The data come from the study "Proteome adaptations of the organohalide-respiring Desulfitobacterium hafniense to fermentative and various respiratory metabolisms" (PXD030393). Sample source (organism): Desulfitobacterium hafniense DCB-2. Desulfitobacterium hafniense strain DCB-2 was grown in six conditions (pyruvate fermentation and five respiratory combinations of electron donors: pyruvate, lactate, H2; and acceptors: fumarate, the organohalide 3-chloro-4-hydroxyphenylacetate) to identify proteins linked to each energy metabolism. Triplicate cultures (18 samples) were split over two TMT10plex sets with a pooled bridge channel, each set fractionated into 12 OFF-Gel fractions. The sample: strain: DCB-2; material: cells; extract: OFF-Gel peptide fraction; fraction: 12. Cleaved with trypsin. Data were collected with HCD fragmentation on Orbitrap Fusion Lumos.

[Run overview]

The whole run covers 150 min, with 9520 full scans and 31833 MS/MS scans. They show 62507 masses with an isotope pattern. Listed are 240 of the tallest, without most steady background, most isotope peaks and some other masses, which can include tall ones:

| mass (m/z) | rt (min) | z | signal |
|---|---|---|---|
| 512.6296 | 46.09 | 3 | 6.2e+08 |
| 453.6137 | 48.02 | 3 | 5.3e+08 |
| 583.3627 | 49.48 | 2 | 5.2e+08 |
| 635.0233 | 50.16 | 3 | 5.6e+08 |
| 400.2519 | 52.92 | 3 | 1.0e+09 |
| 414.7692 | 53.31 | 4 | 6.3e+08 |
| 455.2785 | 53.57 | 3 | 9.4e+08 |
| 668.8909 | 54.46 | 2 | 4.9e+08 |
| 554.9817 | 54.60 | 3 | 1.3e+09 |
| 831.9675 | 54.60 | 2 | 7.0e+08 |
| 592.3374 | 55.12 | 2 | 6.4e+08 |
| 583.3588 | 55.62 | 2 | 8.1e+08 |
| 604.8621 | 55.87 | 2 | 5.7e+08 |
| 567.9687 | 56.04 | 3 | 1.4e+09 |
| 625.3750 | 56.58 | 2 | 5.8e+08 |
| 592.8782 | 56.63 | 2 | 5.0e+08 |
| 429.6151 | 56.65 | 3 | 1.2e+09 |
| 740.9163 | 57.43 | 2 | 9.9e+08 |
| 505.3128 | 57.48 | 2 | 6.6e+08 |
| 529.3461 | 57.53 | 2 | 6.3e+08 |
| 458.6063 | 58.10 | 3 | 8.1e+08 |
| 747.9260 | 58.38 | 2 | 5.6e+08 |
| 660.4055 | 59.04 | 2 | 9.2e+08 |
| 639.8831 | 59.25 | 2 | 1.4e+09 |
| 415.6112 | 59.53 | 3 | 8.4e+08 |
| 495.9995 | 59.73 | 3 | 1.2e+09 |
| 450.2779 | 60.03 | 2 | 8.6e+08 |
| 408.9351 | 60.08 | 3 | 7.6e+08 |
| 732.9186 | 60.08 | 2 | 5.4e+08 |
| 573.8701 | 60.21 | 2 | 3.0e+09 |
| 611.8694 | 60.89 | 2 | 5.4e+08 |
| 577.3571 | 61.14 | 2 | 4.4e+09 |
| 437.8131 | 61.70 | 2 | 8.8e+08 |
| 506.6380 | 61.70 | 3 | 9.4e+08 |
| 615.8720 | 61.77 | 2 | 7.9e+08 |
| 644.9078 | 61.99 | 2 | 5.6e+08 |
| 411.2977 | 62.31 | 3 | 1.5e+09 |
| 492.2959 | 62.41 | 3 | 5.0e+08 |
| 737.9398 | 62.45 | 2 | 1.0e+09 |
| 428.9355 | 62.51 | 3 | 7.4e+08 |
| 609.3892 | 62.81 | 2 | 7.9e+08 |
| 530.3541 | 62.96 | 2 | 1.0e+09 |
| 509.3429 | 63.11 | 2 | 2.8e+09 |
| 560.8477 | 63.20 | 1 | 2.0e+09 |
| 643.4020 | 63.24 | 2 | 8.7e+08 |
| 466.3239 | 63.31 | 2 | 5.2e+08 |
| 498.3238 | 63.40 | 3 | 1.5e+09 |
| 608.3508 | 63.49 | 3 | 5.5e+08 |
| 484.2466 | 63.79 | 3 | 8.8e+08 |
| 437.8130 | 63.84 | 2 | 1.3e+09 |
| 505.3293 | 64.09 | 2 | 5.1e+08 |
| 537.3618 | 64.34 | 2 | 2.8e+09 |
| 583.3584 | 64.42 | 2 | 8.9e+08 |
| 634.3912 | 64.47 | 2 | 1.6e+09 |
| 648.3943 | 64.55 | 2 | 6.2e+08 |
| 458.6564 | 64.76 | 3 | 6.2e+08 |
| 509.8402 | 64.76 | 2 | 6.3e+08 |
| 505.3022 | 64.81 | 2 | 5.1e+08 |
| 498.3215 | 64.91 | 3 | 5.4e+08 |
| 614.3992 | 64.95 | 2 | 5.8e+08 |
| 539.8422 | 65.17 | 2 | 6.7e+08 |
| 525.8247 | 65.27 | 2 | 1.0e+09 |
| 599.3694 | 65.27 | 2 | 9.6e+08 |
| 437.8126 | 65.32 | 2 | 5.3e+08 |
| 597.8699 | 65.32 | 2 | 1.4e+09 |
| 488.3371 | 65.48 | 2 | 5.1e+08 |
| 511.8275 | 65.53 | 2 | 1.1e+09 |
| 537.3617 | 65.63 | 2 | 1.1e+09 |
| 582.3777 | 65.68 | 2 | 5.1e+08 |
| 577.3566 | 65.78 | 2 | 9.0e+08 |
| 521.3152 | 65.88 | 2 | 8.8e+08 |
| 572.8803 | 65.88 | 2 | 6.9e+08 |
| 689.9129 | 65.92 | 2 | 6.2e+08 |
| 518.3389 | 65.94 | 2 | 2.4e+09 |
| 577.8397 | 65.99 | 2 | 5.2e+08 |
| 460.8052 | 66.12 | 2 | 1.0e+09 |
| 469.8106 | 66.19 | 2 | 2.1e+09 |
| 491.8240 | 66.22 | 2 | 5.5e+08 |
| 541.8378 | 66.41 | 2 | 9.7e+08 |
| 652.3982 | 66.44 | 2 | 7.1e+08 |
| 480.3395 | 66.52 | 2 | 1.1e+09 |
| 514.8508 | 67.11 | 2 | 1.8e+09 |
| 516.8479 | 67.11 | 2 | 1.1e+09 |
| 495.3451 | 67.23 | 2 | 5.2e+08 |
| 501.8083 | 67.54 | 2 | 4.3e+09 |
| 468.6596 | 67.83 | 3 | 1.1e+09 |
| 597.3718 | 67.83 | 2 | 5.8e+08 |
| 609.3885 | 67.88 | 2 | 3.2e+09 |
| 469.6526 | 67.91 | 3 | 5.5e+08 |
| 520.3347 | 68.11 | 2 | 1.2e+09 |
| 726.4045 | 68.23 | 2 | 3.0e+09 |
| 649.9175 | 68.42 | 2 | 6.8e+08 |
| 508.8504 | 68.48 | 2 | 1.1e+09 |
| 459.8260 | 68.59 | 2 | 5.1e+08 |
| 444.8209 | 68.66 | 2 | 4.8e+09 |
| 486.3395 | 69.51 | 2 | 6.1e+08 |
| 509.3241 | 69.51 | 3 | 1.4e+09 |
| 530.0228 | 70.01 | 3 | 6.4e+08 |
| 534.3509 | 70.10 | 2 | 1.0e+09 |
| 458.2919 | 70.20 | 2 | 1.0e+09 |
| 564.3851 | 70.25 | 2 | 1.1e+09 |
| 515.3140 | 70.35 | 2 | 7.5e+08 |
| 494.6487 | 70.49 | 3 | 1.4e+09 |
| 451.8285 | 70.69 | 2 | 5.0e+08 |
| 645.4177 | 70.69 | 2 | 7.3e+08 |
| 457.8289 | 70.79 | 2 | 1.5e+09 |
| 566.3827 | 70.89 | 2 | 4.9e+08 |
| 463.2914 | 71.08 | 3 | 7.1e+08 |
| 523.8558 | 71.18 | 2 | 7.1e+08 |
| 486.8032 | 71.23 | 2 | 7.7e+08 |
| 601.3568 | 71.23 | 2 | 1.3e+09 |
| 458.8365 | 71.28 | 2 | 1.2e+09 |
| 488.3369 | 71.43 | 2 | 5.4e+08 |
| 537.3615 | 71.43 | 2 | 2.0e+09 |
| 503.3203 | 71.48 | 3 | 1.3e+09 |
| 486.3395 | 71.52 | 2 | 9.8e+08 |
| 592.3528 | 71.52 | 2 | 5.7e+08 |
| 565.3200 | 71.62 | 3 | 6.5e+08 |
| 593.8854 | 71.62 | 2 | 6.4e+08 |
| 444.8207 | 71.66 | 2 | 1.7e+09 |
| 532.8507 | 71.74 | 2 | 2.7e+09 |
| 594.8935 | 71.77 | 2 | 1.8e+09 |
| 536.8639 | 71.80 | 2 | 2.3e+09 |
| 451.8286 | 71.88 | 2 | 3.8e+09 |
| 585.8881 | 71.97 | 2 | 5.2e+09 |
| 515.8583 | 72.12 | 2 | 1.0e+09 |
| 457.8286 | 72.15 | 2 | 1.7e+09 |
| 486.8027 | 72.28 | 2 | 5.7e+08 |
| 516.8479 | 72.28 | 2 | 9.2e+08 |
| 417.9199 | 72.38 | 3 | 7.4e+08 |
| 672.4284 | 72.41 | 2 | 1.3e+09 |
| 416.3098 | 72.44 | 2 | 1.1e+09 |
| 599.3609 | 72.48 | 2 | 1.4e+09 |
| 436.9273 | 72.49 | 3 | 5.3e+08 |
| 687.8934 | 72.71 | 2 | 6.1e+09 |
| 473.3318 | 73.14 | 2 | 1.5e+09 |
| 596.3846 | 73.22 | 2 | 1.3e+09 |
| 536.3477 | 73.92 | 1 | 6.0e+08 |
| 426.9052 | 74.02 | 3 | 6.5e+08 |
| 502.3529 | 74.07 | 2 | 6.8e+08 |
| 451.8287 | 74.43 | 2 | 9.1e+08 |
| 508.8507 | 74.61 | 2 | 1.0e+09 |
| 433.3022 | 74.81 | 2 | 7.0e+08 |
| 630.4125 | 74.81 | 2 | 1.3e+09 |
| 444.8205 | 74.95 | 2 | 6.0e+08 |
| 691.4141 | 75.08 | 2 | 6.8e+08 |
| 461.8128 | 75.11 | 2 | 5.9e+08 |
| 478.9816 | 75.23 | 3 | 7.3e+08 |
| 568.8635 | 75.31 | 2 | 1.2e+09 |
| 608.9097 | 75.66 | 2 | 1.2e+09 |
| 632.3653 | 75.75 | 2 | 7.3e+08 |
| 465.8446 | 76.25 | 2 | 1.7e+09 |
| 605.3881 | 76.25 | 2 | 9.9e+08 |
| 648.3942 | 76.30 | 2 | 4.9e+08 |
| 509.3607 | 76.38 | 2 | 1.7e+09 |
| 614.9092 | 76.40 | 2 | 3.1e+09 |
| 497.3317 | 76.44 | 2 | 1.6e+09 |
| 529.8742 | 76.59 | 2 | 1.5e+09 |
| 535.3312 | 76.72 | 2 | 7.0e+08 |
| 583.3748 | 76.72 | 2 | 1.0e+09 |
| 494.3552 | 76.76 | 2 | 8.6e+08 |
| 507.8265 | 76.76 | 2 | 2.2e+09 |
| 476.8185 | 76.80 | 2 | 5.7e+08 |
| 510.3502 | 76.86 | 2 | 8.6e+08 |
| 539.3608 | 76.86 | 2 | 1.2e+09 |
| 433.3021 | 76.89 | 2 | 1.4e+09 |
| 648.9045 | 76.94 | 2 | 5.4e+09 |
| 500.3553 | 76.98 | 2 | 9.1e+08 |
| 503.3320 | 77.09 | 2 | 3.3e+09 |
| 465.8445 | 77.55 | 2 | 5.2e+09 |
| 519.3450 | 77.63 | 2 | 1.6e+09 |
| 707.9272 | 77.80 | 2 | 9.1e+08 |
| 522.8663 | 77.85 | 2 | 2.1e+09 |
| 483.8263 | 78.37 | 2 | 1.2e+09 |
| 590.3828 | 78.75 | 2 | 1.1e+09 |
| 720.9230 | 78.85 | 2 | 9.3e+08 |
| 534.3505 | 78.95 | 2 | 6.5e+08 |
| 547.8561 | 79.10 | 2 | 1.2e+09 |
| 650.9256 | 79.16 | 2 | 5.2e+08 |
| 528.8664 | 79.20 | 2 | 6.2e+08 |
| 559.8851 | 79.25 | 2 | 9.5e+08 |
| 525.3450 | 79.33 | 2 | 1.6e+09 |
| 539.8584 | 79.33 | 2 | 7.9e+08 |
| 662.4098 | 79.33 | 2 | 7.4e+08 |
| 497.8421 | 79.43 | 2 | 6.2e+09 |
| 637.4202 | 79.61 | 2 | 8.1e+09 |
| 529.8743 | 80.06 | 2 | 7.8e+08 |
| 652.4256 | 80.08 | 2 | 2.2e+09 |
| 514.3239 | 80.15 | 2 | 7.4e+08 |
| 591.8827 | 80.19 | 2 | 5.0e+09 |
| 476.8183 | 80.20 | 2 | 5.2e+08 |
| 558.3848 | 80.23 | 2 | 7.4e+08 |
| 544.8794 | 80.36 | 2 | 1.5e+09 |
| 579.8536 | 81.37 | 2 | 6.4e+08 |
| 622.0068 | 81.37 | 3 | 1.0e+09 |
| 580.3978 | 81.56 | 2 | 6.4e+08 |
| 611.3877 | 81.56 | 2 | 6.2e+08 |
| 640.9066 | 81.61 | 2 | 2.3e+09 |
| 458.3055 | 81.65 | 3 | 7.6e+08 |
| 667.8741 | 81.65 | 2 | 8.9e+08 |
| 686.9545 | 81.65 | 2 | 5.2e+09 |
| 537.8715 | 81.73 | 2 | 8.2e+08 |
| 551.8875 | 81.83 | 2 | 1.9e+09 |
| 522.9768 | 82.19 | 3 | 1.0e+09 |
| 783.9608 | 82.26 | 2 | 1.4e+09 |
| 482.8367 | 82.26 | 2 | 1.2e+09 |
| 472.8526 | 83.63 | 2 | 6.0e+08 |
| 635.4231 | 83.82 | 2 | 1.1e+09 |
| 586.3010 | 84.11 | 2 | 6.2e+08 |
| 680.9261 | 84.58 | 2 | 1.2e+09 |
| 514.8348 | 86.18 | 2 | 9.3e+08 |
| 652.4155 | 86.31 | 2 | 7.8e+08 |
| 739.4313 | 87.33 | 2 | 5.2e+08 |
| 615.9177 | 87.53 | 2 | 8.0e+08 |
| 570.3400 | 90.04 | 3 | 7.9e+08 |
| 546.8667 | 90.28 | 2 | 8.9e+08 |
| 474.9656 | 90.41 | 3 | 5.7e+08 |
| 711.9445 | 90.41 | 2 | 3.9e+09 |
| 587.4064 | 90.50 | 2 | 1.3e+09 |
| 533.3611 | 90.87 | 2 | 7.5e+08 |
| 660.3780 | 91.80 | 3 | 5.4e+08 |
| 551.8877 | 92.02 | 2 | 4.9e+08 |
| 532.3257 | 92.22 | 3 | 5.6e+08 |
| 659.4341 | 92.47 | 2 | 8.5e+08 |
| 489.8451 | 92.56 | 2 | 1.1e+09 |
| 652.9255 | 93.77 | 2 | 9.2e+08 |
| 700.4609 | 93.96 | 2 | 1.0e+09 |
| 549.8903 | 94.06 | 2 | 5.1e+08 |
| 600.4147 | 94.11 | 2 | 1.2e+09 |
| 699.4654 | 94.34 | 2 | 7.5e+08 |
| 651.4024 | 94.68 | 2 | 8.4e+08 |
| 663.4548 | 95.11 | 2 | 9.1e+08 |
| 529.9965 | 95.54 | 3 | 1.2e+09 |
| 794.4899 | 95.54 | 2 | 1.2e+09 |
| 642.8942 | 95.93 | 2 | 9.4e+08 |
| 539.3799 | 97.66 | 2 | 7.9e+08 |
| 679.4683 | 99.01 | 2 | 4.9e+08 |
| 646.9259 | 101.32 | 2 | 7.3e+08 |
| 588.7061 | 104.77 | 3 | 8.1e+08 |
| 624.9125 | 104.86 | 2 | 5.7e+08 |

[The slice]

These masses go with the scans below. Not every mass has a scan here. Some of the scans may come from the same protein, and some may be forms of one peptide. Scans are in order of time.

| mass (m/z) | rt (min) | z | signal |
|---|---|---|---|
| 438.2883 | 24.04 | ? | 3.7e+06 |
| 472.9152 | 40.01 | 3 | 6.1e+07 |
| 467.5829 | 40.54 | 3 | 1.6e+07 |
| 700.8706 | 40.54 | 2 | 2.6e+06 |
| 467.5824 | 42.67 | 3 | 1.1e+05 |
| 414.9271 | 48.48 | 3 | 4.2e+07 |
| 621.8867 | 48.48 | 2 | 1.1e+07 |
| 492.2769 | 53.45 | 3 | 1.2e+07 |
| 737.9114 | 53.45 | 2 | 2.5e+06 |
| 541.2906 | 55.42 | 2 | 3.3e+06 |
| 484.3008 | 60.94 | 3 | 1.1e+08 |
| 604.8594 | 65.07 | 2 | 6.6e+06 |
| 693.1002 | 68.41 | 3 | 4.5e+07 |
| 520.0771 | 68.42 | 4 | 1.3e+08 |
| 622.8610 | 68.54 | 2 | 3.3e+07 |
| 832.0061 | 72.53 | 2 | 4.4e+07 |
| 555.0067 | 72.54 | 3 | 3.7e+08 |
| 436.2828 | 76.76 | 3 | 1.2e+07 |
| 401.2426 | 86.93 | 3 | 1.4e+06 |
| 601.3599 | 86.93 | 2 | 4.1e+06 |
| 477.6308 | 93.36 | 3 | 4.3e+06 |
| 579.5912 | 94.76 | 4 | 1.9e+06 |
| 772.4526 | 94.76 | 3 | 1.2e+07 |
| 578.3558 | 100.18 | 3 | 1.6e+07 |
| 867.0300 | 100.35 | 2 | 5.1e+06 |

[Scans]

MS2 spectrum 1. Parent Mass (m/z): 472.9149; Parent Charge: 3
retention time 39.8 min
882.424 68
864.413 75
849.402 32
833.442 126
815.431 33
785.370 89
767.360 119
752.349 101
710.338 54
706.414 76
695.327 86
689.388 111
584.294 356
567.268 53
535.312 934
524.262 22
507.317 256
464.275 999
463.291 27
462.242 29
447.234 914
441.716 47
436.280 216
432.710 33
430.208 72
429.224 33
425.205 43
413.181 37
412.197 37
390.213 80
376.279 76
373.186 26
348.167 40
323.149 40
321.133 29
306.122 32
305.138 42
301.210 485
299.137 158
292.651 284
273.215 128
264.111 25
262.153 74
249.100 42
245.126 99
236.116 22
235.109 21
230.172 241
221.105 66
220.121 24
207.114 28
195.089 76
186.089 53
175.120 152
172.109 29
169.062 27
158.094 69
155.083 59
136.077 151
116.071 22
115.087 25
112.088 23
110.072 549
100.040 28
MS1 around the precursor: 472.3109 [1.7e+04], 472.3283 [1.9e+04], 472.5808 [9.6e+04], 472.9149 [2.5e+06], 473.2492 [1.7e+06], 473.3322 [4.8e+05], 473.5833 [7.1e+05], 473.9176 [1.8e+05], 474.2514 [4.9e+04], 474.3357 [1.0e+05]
Peak labels: none made
Sequences that fit: no reliable match

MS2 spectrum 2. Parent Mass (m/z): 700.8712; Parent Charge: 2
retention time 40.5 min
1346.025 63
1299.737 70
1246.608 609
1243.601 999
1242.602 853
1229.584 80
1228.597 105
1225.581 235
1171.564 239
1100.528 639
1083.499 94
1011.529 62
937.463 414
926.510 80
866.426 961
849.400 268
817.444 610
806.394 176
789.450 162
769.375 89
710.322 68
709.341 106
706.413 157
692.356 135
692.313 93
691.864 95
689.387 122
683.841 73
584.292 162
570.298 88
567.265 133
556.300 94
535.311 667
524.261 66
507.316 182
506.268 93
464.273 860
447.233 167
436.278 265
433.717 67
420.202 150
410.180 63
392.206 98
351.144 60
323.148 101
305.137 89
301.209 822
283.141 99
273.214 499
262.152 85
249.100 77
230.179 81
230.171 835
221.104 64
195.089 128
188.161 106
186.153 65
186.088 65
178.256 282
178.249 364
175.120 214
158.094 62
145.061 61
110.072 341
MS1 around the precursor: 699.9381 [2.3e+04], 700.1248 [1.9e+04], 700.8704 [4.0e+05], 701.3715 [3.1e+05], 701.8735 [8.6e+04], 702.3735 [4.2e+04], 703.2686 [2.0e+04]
Peak labels: y1+ = 175.12, y2+ = 262.15, y4+ = 447.23, y5+ = 584.29, y7+ = 769.38, y8+ = 866.43, y8++ = 433.72, y9+ = 937.46, y10+ = 1100.53, b1+ = 301.21, b2+ = 464.27, b3+ = 535.31, b5+ = 689.39, b6+ = 817.44, b8+ = 1011.53, b8++ = 506.27, b9++ = 570.30, y1-NH3+ = 158.09, y5-NH3+ = 567.27, y8-NH3+ = 849.40, y10-NH3+ = 1083.50, a1+ = 273.21, a2+ = 436.28, a3+ = 507.32, a6+ = 789.45, precursor-H2O++ = 691.86, precursor-NH3++ = 692.36, int. GQ = 186.09, int. HG = 195.09, int. PGQ = 283.14, int. GQH = 323.15, int. HGQS = 410.18, int. PGQH = 420.20, imm. H = 110.07, tag ion = 230.17
Sequences that fit: {"(tmt)-AYAPGQHGQSR": "very strong, 99%"}
Source protein: Small ribosomal subunit protein uS4 (rpsD, B8G1Z3)

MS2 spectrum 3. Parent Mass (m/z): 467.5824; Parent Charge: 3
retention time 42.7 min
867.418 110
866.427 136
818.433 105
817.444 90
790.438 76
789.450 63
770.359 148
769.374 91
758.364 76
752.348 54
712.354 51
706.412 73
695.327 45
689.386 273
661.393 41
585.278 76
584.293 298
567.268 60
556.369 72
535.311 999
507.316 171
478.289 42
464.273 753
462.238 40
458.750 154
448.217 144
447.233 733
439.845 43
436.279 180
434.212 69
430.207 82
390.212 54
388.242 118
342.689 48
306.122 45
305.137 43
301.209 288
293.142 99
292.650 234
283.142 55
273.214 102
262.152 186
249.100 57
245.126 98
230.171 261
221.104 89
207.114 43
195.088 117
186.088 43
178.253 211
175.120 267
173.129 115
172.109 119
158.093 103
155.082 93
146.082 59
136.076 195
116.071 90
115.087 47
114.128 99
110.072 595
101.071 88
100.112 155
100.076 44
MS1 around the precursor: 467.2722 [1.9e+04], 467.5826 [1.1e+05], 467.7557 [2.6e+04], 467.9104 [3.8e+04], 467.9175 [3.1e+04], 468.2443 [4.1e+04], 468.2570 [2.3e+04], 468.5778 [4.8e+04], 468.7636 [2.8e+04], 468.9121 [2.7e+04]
The same neutral mass as scan 2, at another charge, but 2 min later. Recurring here: scan 2's b5+, b6+, y1+, y2+, y4+, y5+, y7+ and y8+.
Peak labels: y1+ = 175.12, y2+ = 262.15, y3+ = 390.21, y4+ = 447.23, y5+ = 584.29, y5++ = 292.65, y6+ = 712.35, y7+ = 769.37, y8+ = 866.43, b1+ = 301.21, b2+ = 464.27, b3+ = 535.31, b5+ = 689.39, b6+ = 817.44, y1-NH3+ = 158.09, y2-NH3+ = 245.13, y4-NH3+ = 430.21, y5-NH3+ = 567.27, y6-NH3+ = 695.33, y7-NH3+ = 752.35, a1+ = 273.21, a2+ = 436.28, a3+ = 507.32, a5+ = 661.39, a6+ = 789.45, int. PG = 155.08, int. GQ = 186.09, int. HG = 195.09, int. PGQ = 283.14, imm. Q = 101.07, imm. H = 110.07, imm. Y = 136.08, tag ion = 230.17
Sequences that fit: {"(tmt)-AYAPGQHGQSR": "very strong, 99%"}
Source protein: Small ribosomal subunit protein uS4 (rpsD, B8G1Z3)

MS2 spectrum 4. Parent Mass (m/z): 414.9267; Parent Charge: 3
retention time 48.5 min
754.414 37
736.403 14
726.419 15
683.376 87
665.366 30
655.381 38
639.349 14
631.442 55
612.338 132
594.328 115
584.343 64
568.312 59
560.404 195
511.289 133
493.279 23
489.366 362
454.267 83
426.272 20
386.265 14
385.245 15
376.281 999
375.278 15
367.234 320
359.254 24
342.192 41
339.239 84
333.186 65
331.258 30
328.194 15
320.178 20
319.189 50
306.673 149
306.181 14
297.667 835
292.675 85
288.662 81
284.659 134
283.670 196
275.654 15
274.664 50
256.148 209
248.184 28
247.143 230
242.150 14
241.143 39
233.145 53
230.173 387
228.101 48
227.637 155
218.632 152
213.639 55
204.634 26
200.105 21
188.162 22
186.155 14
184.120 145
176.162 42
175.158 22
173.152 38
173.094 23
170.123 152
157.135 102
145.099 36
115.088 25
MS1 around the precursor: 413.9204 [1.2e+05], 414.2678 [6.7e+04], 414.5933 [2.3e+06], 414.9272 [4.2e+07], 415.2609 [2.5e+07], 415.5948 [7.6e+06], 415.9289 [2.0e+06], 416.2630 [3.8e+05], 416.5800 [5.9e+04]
Peak labels: y1+ = 376.28, y2+ = 489.37, y3+ = 560.40, y4+ = 631.44, b1+ = 367.23, b1++ = 184.12, b2+ = 454.27, b2++ = 227.64, b3+ = 511.29, b3++ = 256.15, b4+ = 612.34, b4++ = 306.67, b5+ = 683.38, b5++ = 342.19, b6+ = 754.41, y1-NH3+ = 359.25, b2-H2O++ = 218.63, b3-H2O+ = 493.28, b3-H2O++ = 247.14, b4-H2O+ = 594.33, b4-H2O++ = 297.67, b5-H2O+ = 665.37, b5-H2O++ = 333.19, b6-H2O+ = 736.40, a1+ = 339.24, a2+ = 426.27, a4+ = 584.34, a5+ = 655.38, a6+ = 726.42, int. TA-CO = 145.10, int. TA = 173.09, tag ion = 230.17
Sequences that fit: {"(tmt)-HSGTAAIK(tmt)": "very strong, 99%"}
Source protein: Homocitrate synthase (Dhaf_1522, B8FP49)

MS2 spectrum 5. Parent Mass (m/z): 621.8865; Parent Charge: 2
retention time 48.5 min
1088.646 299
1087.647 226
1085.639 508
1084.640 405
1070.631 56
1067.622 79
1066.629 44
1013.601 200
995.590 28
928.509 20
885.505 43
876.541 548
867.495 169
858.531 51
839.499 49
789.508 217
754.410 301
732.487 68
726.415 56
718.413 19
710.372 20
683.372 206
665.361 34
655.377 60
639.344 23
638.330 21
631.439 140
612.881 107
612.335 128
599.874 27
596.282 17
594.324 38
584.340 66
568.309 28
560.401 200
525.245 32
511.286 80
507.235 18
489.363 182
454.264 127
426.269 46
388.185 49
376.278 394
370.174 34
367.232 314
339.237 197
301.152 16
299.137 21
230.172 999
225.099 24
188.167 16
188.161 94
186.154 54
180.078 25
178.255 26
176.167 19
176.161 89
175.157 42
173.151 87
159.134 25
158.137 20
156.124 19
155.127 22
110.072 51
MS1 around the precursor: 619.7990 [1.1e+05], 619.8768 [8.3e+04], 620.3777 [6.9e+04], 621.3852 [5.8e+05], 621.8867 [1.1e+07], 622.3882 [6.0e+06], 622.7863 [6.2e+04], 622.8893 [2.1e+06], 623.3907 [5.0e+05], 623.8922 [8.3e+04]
Same neutral mass as scan 4, in a different charge state and at about the same time. The peaks in common include scan 4's b3+, b4+, b5+, b6+, y1+, y2+, y3+ and y4+.
Peak labels: y1+ = 376.28, y2+ = 489.36, y3+ = 560.40, y4+ = 631.44, y5+ = 732.49, y6+ = 789.51, y7+ = 876.54, b1+ = 367.23, b2+ = 454.26, b3+ = 511.29, b4+ = 612.34, b5+ = 683.37, b6+ = 754.41, b7+ = 867.50, y7-H2O+ = 858.53, b4-H2O+ = 594.32, b5-H2O+ = 665.36, a1+ = 339.24, a2+ = 426.27, a4+ = 584.34, a5+ = 655.38, a6+ = 726.42, a7+ = 839.50, precursor-H2O++ = 612.88, int. GTAA = 301.15, imm. H = 110.07, tag ion = 230.17
Sequences that fit: {"(tmt)-HSGTAAIK(tmt)": "very strong, 99%"}
Source protein: Homocitrate synthase (Dhaf_1522, B8FP49)

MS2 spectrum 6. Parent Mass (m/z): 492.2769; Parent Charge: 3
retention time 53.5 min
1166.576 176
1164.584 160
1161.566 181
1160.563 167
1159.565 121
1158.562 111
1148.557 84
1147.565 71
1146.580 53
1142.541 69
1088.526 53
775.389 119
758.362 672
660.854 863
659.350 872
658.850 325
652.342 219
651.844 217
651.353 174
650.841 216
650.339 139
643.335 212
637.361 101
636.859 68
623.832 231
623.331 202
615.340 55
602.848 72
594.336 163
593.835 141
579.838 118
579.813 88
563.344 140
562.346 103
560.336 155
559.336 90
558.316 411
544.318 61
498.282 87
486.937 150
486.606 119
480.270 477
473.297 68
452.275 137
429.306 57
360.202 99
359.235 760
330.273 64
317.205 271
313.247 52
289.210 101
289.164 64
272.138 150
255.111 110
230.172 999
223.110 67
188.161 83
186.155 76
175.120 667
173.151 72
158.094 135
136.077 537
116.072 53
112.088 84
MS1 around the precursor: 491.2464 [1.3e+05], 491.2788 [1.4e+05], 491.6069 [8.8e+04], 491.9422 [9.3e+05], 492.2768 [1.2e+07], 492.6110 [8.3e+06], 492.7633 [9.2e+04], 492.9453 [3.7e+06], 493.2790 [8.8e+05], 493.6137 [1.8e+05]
Peak labels: y1+ = 175.12, y2+ = 289.16, y3+ = 360.20, y4++ = 359.24, y6++ = 498.28, y7++ = 579.81, b1+ = 317.21, b2+ = 480.27, b3+ = 643.34, b4+ = 758.36, b5++ = 558.32, b6++ = 593.84, y1-NH3+ = 158.09, y2-NH3+ = 272.14, a1+ = 289.21, a2+ = 452.28, a3+ = 615.34, precursor-NH3+++ = 486.61, int. K(tmt)A = 429.31, int. DK(tmt) = 473.30, imm. R-NH3 = 112.09, imm. Y = 136.08, tag ion = 230.17, precursor-NH3+++ 13C = 486.94, b6++ 13C = 594.34
Sequences that fit: {"(tmt)-SYYDK(tmt)ANR": "very strong, 99%"}
Source protein: Small ribosomal subunit protein uS4 (rpsD, B8G1Z3)

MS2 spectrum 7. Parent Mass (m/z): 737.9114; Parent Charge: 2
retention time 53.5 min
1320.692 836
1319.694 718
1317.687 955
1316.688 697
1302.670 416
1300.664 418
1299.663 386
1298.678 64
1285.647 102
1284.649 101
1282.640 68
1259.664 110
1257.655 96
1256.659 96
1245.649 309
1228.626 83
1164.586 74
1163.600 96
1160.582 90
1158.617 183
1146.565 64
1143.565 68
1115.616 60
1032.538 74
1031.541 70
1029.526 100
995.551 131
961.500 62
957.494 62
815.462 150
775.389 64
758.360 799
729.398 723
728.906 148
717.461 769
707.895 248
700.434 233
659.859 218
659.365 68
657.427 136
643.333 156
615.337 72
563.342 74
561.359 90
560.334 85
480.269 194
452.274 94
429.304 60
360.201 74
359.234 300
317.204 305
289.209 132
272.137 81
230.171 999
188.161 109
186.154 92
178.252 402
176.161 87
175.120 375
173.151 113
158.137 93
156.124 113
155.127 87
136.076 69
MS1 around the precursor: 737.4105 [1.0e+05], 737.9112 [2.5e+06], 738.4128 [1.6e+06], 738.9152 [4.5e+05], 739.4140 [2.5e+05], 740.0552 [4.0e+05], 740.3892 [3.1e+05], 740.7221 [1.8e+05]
The same neutral mass as scan 6, in a different charge state and at about the same time. Shared peaks include scan 6's b1+, b2+, b3+, b4+, y1+, y3+ and y4++.
Peak labels: y1+ = 175.12, y3+ = 360.20, y4+ = 717.46, y4++ = 359.23, y6+ = 995.55, y7+ = 1158.62, b1+ = 317.20, b2+ = 480.27, b3+ = 643.33, b4+ = 758.36, b5+ = 1115.62, y2-NH3+ = 272.14, y4-NH3+ = 700.43, y5-NH3+ = 815.46, a1+ = 289.21, a2+ = 452.27, a3+ = 615.34, precursor-H2O++ = 728.91, precursor-NH3++ = 729.40, imm. Y = 136.08, tag ion = 230.17
Sequences that fit: {"(tmt)-SYYDK(tmt)ANR": "very strong, 99%"}
Source protein: Small ribosomal subunit protein uS4 (rpsD, B8G1Z3)

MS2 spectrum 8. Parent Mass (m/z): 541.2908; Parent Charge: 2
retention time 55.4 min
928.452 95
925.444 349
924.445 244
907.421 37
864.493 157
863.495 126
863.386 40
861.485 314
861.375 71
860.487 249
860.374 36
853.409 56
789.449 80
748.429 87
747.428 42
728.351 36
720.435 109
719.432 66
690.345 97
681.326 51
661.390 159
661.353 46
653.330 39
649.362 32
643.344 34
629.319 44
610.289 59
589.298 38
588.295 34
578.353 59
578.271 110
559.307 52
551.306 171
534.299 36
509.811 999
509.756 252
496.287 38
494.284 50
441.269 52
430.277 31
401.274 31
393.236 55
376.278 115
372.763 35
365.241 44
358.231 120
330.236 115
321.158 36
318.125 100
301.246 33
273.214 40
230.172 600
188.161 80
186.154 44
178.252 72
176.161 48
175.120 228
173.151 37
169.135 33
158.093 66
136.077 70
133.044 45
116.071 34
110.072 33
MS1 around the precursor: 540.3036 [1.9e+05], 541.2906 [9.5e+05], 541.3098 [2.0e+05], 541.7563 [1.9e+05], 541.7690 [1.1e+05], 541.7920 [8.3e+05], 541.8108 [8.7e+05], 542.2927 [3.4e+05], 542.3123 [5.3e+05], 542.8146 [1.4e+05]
Peak labels: y1+ = 175.12, y5+ = 588.30, b1+ = 393.24, b2+ = 494.28, b3+ = 551.31, b5+ = 747.43, y1-NH3+ = 158.09, y2-NH3+ = 318.13, a1+ = 365.24, a5+ = 719.43, imm. C(cam) = 133.04, imm. Y = 136.08, tag ion = 230.17
Sequences that fit: {"(tmt)-YTGPVC(cam)R": "strong, 90%"}
Source protein: Small ribosomal subunit protein uS4 (rpsD, B8G1Z3)

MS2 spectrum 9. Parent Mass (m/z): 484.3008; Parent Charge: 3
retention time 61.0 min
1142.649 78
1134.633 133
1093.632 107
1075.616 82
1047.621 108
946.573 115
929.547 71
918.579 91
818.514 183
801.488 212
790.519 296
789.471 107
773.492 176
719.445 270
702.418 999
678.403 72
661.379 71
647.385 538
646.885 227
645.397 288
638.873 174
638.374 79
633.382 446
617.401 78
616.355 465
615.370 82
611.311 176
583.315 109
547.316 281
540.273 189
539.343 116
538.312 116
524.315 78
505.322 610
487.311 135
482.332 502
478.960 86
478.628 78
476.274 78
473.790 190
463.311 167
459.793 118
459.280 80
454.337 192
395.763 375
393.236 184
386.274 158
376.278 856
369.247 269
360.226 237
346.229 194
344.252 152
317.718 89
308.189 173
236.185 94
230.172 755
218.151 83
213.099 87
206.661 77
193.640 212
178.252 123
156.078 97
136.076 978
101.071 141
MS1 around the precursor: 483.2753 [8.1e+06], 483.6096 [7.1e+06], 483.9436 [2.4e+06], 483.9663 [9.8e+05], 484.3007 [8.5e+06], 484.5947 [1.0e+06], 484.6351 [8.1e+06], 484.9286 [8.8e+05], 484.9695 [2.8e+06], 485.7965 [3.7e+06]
Peak labels: y1+ = 376.28, y2+ = 505.32, y3+ = 633.38, y5+ = 789.47, b1+ = 386.27, b1++ = 193.64, b4+ = 719.45, b4++ = 360.23, b5+ = 818.51, b6+ = 946.57, b6++ = 473.79, b7+ = 1075.62, b7++ = 538.31, y2-H2O+ = 487.31, y3-H2O+ = 615.37, y3-NH3+ = 616.36, y3-H2O++ = 308.19, y7-H2O++ = 524.32, b2-NH3+ = 482.33, b3-NH3+ = 645.40, b4-NH3+ = 702.42, b5-NH3+ = 801.49, b6-NH3+ = 929.55, a5+ = 790.52, a6+ = 918.58, a7+ = 1047.62, precursor-NH3+++ = 478.63, imm. Q = 101.07, imm. Y = 136.08, tag ion = 230.17, precursor-NH3+++ 13C = 478.96
Sequences that fit: {"(tmt)-RIYGVQEK(tmt)": "very strong, 99%"}
Source protein: Small ribosomal subunit protein uS4 (rpsD, B8G1Z3)

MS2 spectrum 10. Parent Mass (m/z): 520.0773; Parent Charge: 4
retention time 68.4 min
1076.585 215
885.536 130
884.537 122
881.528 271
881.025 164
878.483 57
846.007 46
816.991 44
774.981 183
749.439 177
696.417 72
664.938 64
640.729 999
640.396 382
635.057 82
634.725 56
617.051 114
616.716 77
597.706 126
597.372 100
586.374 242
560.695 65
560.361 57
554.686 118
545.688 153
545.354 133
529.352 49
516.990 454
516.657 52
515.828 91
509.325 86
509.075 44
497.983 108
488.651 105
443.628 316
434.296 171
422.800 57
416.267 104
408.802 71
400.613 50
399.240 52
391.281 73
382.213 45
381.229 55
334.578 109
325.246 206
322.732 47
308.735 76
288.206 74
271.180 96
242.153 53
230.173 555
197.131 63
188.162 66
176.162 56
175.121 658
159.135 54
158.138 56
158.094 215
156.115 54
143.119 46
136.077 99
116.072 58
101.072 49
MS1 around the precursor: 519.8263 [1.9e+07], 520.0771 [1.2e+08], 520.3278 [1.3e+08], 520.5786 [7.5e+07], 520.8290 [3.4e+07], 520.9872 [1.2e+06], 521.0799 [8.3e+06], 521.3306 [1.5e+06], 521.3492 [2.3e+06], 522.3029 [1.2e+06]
Peak labels: y1+ = 175.12, y2+ = 288.21, y3+ = 416.27, y4+ = 529.35, y5+ = 586.37, y6+ = 749.44, y7+ = 878.48, y9+ = 1076.59, y11+++ = 597.71, b2++ = 322.73, b3+++ = 334.58, b5+++ = 400.61, b6++ = 664.94, b6+++ = 443.63, b7+++ = 497.98, b8++ = 774.98, b8+++ = 516.99, b9+++ = 554.69, b10+++ = 597.37, y1-NH3+ = 158.09, y2-NH3+ = 271.18, y3-NH3+ = 399.24, precursor-NH3++++ = 515.83, int. IQ = 242.15, imm. Q = 101.07, imm. Y = 136.08, tag ion = 230.17
Sequences that fit: {"(tmt)-GK(tmt)K(tmt)PTEYGIQLR": "very strong, 99%"}
Source protein: Small ribosomal subunit protein uS4 (rpsD, B8G1Z3)

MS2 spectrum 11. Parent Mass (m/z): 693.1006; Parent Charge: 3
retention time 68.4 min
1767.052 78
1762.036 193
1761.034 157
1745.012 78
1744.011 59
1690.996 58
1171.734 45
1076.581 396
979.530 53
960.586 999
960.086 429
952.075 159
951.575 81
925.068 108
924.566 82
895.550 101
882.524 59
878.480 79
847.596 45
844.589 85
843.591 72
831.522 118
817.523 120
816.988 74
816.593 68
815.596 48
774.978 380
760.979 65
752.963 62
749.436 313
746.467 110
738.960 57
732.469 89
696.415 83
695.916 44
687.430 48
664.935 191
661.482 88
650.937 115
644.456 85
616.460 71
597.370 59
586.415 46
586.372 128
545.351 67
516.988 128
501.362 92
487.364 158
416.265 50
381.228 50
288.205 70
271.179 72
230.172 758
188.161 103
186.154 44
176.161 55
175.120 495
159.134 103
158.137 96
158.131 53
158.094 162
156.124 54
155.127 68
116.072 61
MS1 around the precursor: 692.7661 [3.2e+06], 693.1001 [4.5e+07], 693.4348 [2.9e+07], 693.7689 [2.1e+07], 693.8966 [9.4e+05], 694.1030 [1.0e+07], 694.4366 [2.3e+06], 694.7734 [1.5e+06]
The same neutral mass as scan 10, at another charge and at about the same time. Recurring here: scan 10's b8++, y1+, y2+, y3+, y5+, y6+, y7+ and y9+.
Peak labels: y1+ = 175.12, y2+ = 288.21, y3+ = 416.27, y5+ = 586.37, y6+ = 749.44, y7+ = 878.48, y8+ = 979.53, y9+ = 1076.58, b2+ = 644.46, b3++ = 501.36, b6++ = 664.94, b7++ = 746.47, b8++ = 774.98, b9++ = 831.52, b10++ = 895.55, y1-NH3+ = 158.09, y2-NH3+ = 271.18, a2+ = 616.46, precursor-NH3+++ = 687.43, tag ion = 230.17
Sequences that fit: {"(tmt)-GK(tmt)K(tmt)PTEYGIQLR": "very strong, 99%"}
Source protein: Small ribosomal subunit protein uS4 (rpsD, B8G1Z3)

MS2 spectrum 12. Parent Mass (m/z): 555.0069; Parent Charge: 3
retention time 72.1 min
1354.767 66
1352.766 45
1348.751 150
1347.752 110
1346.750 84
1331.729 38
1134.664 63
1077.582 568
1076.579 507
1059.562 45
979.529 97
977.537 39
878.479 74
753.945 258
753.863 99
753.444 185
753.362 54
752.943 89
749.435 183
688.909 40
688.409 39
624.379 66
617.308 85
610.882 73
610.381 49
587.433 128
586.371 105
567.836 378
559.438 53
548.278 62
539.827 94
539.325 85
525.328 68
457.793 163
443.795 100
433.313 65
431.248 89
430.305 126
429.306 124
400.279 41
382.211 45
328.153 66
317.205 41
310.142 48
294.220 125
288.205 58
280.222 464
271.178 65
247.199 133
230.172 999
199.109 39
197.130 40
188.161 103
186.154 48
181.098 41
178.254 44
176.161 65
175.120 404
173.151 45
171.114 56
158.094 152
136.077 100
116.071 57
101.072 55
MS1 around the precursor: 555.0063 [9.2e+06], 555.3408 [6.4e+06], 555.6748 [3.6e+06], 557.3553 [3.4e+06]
Compared with scan 11, this peptide measures about 414.28 Da lighter. Shared peaks include that scan's y1+, y2+, y5+, y6+, y7+, y8+ and y9+. Moved by the same mass, divided by the ion's charge: scan 11's b3++ to 294.22 (b1++ here), b6++ to 457.79 (b4++ here), b7++ to 539.33 (b5++ here), b8++ to 567.84 (b6++ here), b9++ to 624.38 (b7++ here).
Peak labels: y1+ = 175.12, y2+ = 288.21, y5+ = 586.37, y6+ = 749.44, y7+ = 878.48, y8+ = 979.53, y9+ = 1076.58, b1+ = 587.43, b1++ = 294.22, b4++ = 457.79, b5++ = 539.33, b6+ = 1134.66, b6++ = 567.84, b7++ = 624.38, b8++ = 688.41, y1-NH3+ = 158.09, y2-NH3+ = 271.18, y9-NH3+ = 1059.56, a1+ = 559.44, int. PTE-H2O = 310.14, int. PTE = 328.15, imm. Q = 101.07, imm. Y = 136.08, tag ion = 230.17, b5++ 13C = 539.83, b8++ 13C = 688.91, y9+ 13C = 1077.58
Sequences that fit: {"(tmt)-K(tmt)PTEYGIQLR": "very strong, 99%"}
Source protein: Small ribosomal subunit protein uS4 (rpsD, B8G1Z3)

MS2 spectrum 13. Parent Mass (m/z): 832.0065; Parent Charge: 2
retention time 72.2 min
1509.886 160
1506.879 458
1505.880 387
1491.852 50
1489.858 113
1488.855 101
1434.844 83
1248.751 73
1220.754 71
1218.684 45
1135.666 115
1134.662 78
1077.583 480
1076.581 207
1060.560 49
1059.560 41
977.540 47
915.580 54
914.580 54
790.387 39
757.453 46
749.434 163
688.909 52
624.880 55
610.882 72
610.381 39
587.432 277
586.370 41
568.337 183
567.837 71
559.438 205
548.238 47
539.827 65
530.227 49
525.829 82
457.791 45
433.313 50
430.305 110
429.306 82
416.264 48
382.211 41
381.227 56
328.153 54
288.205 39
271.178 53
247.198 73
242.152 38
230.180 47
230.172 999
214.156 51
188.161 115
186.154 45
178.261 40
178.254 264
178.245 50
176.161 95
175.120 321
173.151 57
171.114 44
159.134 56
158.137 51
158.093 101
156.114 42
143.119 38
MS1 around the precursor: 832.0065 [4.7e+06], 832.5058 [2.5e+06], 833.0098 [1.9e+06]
The same neutral mass as scan 12, at another charge and at about the same time. Shared peaks include scan 12's b1+, b6+, b6++, y1+, y2+, y5+, y6+ and y9+.
Peak labels: y1+ = 175.12, y2+ = 288.21, y3+ = 416.26, y5+ = 586.37, y6+ = 749.43, y9+ = 1076.58, b1+ = 587.43, b4+ = 914.58, b6+ = 1134.66, b6++ = 567.84, y1-NH3+ = 158.09, y2-NH3+ = 271.18, y9-NH3+ = 1059.56, a1+ = 559.44, int. PTE = 328.15, int. PTEYG = 548.24, tag ion = 230.17, b4+ 13C = 915.58, y9-NH3+ 13C = 1060.56
Sequences that fit: {"(tmt)-K(tmt)PTEYGIQLR": "very strong, 99%"}
Source protein: Small ribosomal subunit protein uS4 (rpsD, B8G1Z3)

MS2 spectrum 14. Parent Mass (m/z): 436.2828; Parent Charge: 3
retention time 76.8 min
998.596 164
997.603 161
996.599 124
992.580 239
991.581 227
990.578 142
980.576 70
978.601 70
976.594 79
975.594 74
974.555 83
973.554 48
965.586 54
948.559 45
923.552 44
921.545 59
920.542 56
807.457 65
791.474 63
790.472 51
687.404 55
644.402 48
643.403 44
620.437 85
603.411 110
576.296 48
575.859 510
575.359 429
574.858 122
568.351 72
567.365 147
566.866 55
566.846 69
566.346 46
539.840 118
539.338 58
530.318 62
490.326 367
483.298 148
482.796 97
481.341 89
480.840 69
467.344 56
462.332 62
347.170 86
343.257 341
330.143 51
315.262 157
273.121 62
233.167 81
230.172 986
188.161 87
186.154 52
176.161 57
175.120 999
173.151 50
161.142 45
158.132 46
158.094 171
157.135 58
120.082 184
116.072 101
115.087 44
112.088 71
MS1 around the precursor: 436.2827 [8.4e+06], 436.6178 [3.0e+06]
Peak labels: y1+ = 175.12, y3+ = 347.17, y6++ = 482.80, b1+ = 343.26, b2+ = 490.33, b3+ = 603.41, b4++ = 480.84, b6++ = 566.87, y1-NH3+ = 158.09, y2-NH3+ = 273.12, y3-NH3+ = 330.14, y4-NH3+ = 687.40, a1+ = 315.26, a2+ = 462.33, int. K(tmt)GD = 530.32, int. LK(tmt)GD = 643.40, imm. R-NH3 = 112.09, imm. F = 120.08, tag ion = 230.17
Sequences that fit: {"(tmt)-LFLK(tmt)GDR": "strong, 95%"}
Source protein: Small ribosomal subunit protein uS4 (rpsD, B8G1Z3)

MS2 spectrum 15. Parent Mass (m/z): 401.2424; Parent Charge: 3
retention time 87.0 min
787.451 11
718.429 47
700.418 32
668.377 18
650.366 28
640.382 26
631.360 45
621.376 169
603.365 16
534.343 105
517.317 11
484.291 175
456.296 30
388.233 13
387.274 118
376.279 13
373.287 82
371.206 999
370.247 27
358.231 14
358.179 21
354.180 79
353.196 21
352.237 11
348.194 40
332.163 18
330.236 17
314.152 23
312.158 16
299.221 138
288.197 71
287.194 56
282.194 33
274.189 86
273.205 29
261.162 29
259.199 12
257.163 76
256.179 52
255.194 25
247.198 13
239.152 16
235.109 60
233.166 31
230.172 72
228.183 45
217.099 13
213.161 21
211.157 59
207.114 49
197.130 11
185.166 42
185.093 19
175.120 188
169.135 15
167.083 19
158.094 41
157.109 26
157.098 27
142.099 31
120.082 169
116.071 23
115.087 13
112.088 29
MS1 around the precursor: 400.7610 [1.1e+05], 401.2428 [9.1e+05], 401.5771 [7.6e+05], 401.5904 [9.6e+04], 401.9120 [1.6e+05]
Peak labels: y1+ = 175.12, y2+ = 274.19, y3+ = 387.27, y4+ = 534.34, y5+ = 621.38, y6+ = 718.43, b2+ = 256.18, b3+ = 371.21, b4+ = 484.29, b6+ = 668.38, y1-H2O+ = 157.11, y1-NH3+ = 158.09, y2-NH3+ = 257.16, y3-NH3+ = 370.25, y4-NH3+ = 517.32, y5-H2O+ = 603.37, y6-H2O+ = 700.42, b2-NH3+ = 239.15, b3-H2O+ = 353.20, b3-NH3+ = 354.18, b6-H2O+ = 650.37, a2+ = 228.18, a4+ = 456.30, a6+ = 640.38, int. PS-CO = 157.10, int. PS-H2O = 167.08, int. PS = 185.09, int. LV-CO = 185.17, int. SF-CO = 207.11, int. LV = 213.16, int. SF-H2O = 217.10, int. FL-CO = 233.17, int. SF = 235.11, int. FL = 261.16, int. PSF-H2O = 314.15, int. PSF = 332.16, int. SFL = 348.19, imm. R-NH3 = 112.09, imm. F = 120.08
Sequences that fit: {"RVDIPSFLVR": "very strong, 99%"}
Source protein: Small ribosomal subunit protein uS4 (rpsD, B8G1Z3)

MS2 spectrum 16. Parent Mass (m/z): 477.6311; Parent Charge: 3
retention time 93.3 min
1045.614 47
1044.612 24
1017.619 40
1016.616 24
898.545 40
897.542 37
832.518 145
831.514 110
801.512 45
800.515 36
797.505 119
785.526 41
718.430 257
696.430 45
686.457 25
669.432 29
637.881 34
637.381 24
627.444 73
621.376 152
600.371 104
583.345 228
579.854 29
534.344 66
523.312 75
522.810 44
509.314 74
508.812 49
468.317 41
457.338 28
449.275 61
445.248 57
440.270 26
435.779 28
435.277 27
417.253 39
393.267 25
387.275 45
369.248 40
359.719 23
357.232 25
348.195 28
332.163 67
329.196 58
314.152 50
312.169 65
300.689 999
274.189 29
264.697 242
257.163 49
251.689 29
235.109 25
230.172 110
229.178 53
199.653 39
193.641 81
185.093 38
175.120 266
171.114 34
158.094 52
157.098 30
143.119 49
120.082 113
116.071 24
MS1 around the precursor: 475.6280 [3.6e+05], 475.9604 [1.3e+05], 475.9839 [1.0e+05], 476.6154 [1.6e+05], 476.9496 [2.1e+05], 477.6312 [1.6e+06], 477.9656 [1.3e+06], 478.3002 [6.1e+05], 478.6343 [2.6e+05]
Relative to scan 15, this peptide measures about 229.17 Da heavier. Recurring here: that scan's y1+, y2+, y3+, y4+, y5+ and y6+. Moved by the same mass: that scan's b3+ to 600.37, b6+ to 897.54.
Peak labels: y1+ = 175.12, y2+ = 274.19, y3+ = 387.28, y4+ = 534.34, y5+ = 621.38, y6+ = 718.43, y6++ = 359.72, y7+ = 831.51, y9+ = 1045.61, y9++ = 523.31, b1++ = 193.64, b3+ = 600.37, b3++ = 300.69, b4++ = 357.23, b6+ = 897.54, b6++ = 449.28, b7+ = 1044.61, b7++ = 522.81, y1-NH3+ = 158.09, y2-NH3+ = 257.16, b2-NH3+ = 468.32, b3-NH3+ = 583.35, b4-NH3+ = 696.43, b6-H2O++ = 440.27, a7+ = 1016.62, int. PS-CO = 157.10, int. PS = 185.09, int. SF = 235.11, int. PSF-H2O = 314.15, int. PSF = 332.16, int. SFL = 348.20, int. IPSF = 445.25, imm. F = 120.08, tag ion = 230.17, b6+ 13C = 898.55
Sequences that fit: {"(tmt)-RVDIPSFLVR": "very strong, 99%"}
Source protein: Small ribosomal subunit protein uS4 (rpsD, B8G1Z3)

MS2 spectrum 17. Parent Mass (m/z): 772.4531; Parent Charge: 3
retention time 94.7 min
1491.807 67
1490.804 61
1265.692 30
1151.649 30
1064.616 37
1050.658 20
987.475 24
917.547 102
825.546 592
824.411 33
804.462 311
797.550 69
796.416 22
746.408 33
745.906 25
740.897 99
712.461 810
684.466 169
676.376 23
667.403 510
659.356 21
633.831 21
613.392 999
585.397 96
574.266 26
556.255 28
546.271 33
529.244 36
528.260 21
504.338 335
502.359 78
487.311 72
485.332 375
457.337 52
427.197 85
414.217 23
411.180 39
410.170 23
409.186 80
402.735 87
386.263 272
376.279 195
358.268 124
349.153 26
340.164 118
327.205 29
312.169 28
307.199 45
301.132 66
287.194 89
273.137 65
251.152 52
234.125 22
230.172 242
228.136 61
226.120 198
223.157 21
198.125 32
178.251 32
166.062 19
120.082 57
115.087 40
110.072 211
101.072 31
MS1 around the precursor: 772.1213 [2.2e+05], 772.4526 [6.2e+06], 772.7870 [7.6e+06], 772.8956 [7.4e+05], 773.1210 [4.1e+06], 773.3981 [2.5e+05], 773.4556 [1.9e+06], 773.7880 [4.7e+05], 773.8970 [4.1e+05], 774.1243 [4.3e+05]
Peak labels: y1+ = 376.28, y2+ = 504.34, y3+ = 667.40, y4+ = 804.46, y4++ = 402.74, y5+ = 917.55, y6+ = 1064.62, y7+ = 1151.65, y8+ = 1265.69, y10+ = 1490.80, y10++ = 745.91, b1+ = 287.19, b2+ = 386.26, b3+ = 485.33, b4+ = 613.39, b5+ = 712.46, b6+ = 825.55, b8+ = 1050.66, y2-NH3+ = 487.31, a2+ = 358.27, a3+ = 457.34, a4+ = 585.40, a5+ = 684.47, a6+ = 797.55, int. PQ-CO = 198.13, int. LH-CO = 223.16, int. PQ = 226.12, int. VQ = 228.14, int. LH = 251.15, int. HY-CO = 273.14, int. HY = 301.13, int. VVQ = 327.21, int. PQN = 340.16, int. NSF = 349.15, int. LHY = 414.22, int. PQNS = 427.20, int. PQNSF = 574.27, imm. Q = 101.07, imm. H = 110.07, imm. F = 120.08, tag ion = 230.17, y10++ 13C = 746.41, y10+ 13C = 1491.81
Sequences that fit: {"(tmt)-GVVQVIPQNSFLHYQK(tmt)": "very strong, 99%"}
Source protein: Purine operon repressor, PurR (Dhaf_0089, B8FY53)

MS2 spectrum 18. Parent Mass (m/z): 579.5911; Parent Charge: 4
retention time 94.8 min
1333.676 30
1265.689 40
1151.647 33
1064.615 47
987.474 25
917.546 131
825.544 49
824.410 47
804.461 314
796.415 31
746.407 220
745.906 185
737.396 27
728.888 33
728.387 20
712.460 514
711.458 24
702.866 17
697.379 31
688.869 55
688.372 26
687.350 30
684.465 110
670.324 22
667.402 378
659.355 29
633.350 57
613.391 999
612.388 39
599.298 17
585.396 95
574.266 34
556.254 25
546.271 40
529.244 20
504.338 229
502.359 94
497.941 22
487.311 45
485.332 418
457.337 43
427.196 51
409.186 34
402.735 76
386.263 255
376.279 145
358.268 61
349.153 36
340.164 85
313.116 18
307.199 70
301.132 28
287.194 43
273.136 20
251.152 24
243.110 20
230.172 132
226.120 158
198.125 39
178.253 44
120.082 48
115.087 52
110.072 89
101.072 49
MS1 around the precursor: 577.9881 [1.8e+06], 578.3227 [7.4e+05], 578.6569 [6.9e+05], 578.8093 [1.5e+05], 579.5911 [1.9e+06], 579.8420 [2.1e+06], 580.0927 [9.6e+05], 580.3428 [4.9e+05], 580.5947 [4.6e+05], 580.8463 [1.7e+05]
Same neutral mass as scan 17, at another charge and at about the same time. Shared peaks include that scan's y3+, y4+, y4++, y5+, y6+, y7+, y8+ and y10++.
Peak labels: y1+ = 376.28, y2+ = 504.34, y3+ = 667.40, y4+ = 804.46, y4++ = 402.74, y5+ = 917.55, y6+ = 1064.62, y7+ = 1151.65, y8+ = 1265.69, y8++ = 633.35, y9++ = 697.38, y10++ = 745.91, b1+ = 287.19, b2+ = 386.26, b3+ = 485.33, b4+ = 613.39, b5+ = 712.46, b6+ = 825.54, y2-NH3+ = 487.31, y9-H2O++ = 688.37, y9-NH3++ = 688.87, y10-NH3++ = 737.40, a2+ = 358.27, a3+ = 457.34, a4+ = 585.40, a5+ = 684.47, int. PQ-CO = 198.13, int. PQ = 226.12, int. QN = 243.11, int. LH = 251.15, int. HY-CO = 273.14, int. HY = 301.13, int. PQN = 340.16, int. NSF = 349.15, int. PQNS = 427.20, int. PQNSF = 574.27, int. PQNSFL = 687.35, imm. Q = 101.07, imm. H = 110.07, imm. F = 120.08, tag ion = 230.17, y10++ 13C = 746.41
Sequences that fit: {"(tmt)-GVVQVIPQNSFLHYQK(tmt)": "very strong, 99%"}
Source protein: Purine operon repressor, PurR (Dhaf_0089, B8FY53)

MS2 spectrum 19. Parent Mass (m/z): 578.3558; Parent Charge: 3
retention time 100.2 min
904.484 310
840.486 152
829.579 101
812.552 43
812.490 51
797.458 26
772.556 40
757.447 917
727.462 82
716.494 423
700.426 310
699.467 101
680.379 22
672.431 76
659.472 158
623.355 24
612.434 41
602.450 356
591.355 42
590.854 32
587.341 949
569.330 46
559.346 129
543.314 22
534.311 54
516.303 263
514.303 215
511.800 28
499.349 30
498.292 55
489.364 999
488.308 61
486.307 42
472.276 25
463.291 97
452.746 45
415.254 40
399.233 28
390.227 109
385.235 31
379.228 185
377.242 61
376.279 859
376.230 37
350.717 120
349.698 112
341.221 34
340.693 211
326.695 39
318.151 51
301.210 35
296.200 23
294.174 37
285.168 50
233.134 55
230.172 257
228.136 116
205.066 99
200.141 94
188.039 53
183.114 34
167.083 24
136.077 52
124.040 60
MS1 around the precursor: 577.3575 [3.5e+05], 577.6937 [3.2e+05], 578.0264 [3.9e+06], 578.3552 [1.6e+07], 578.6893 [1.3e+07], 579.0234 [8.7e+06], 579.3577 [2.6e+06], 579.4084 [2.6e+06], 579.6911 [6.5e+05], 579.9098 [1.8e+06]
Peak labels: y1+ = 376.28, y2+ = 489.36, y3+ = 602.45, y4+ = 716.49, y5+ = 829.58, b1+ = 301.21, b3+ = 415.25, b4+ = 516.30, b5+ = 587.34, b6+ = 700.43, b7+ = 757.45, b8+ = 904.48, y4-NH3+ = 699.47, y5-NH3+ = 812.55, b4-H2O+ = 498.29, b5-H2O+ = 569.33, b8-CH4SO+ = 840.49, a4+ = 488.31, a5+ = 559.35, a6+ = 672.43, int. IN-CO = 200.14, int. GM(ox) = 205.07, int. IN = 228.14, int. LGM(ox) = 318.15, int. INL = 341.22, tag ion = 230.17
Sequences that fit: {"(tmt)-AGGTALGM(ox)INLLK(tmt)": "very strong, 99%"}
Source protein: Purine operon repressor, PurR (Dhaf_0089, B8FY53)

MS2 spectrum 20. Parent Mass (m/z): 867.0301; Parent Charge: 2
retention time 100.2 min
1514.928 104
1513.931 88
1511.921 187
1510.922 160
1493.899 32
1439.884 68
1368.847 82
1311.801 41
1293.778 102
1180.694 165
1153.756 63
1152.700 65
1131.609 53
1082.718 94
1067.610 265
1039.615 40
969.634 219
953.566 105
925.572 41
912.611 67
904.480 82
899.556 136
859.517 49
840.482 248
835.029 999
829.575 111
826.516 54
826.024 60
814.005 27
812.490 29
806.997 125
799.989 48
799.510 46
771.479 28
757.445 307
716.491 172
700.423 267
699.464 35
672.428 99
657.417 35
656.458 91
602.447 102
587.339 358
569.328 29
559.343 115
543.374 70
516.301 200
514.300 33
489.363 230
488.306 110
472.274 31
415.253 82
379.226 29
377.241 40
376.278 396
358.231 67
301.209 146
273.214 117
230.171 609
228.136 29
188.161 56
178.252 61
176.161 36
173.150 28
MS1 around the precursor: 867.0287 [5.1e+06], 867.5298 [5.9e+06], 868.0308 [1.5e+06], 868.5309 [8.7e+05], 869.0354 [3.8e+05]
Same neutral mass as scan 19, at another charge and at about the same time. Shared peaks include that scan's b6+, b7+, b8+, y1+, y2+, y3+, y4+ and y5+.
Peak labels: y1+ = 376.28, y2+ = 489.36, y3+ = 602.45, y4+ = 716.49, y5+ = 829.58, b1+ = 301.21, b2+ = 358.23, b3+ = 415.25, b4+ = 516.30, b5+ = 587.34, b6+ = 700.42, b7+ = 757.45, b8+ = 904.48, b10+ = 1131.61, y4-NH3+ = 699.46, y6-CH4SO+ = 912.61, y7-CH4SO+ = 969.63, y8-CH4SO+ = 1082.72, y9-CH4SO+ = 1153.76, y12-CH4SO+ = 1368.85, b5-H2O+ = 569.33, b8-CH4SO+ = 840.48, b9-CH4SO+ = 953.57, b10-CH4SO+ = 1067.61, b11-CH4SO+ = 1180.69, b12-CH4SO+ = 1293.78, a1+ = 273.21, a4+ = 488.31, a5+ = 559.34, a6+ = 672.43, precursor-CH4SO++ = 835.03, tag ion = 230.17
Sequences that fit: {"(tmt)-AGGTALGM(ox)INLLK(tmt)": "very strong, 99%"}
Source protein: Purine operon repressor, PurR (Dhaf_0089, B8FY53)

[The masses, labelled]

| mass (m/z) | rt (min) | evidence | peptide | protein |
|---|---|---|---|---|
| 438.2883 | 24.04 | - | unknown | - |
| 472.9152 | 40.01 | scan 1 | unknown | - |
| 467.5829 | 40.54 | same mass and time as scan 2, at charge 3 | (tmt)-AYAPGQHGQSR | rpsD |
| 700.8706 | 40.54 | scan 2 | (tmt)-AYAPGQHGQSR | rpsD |
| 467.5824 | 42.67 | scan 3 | (tmt)-AYAPGQHGQSR | rpsD |
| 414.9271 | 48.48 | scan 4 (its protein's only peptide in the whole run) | (tmt)-HSGTAAIK(tmt) | Homocitrate synthase (B8FP49) (rests on one peptide) |
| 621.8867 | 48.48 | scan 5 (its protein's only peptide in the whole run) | (tmt)-HSGTAAIK(tmt) | Homocitrate synthase (B8FP49) (rests on one peptide) |
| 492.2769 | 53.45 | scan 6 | (tmt)-SYYDK(tmt)ANR | rpsD |
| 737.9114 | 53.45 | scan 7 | (tmt)-SYYDK(tmt)ANR | rpsD |
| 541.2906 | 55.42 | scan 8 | (tmt)-YTGPVC(cam)R | rpsD |
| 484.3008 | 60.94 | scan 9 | (tmt)-RIYGVQEK(tmt) | rpsD |
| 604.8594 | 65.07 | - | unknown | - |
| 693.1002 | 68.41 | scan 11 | (tmt)-GK(tmt)K(tmt)PTEYGIQLR | rpsD |
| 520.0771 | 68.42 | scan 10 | (tmt)-GK(tmt)K(tmt)PTEYGIQLR | rpsD |
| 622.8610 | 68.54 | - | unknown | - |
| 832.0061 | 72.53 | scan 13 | (tmt)-K(tmt)PTEYGIQLR | rpsD |
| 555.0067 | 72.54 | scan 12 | (tmt)-K(tmt)PTEYGIQLR | rpsD |
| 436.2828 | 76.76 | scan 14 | (tmt)-LFLK(tmt)GDR | rpsD |
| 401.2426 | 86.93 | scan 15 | RVDIPSFLVR | rpsD |
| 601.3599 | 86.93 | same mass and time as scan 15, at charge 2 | RVDIPSFLVR | rpsD |
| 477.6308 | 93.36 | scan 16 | (tmt)-RVDIPSFLVR | rpsD |
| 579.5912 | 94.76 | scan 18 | (tmt)-GVVQVIPQNSFLHYQK(tmt) | Purine operon repressor, PurR (B8FY53) |
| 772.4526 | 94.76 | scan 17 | (tmt)-GVVQVIPQNSFLHYQK(tmt) | Purine operon repressor, PurR (B8FY53) |
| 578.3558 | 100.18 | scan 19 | (tmt)-AGGTALGM(ox)INLLK(tmt) | Purine operon repressor, PurR (B8FY53) |
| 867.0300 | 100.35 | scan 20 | (tmt)-AGGTALGM(ox)INLLK(tmt) | Purine operon repressor, PurR (B8FY53) |

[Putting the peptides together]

- Scans 2, 3, 6, 7, 8, 9, 10, 11, 12, 13, 14, 15 and 16: 8 peptides of Small ribosomal subunit protein uS4 (rpsD, B8G1Z3). These scans cover residues 4-10, 19-25, 37-59, 66-73, 77-84 and 132-141 of its 208 residues.
- Scans 17, 18, 19 and 20: 2 peptides of Purine operon repressor, PurR (Dhaf_0089, B8FY53). These scans cover residues 209-221 and 262-277 of its 278 residues.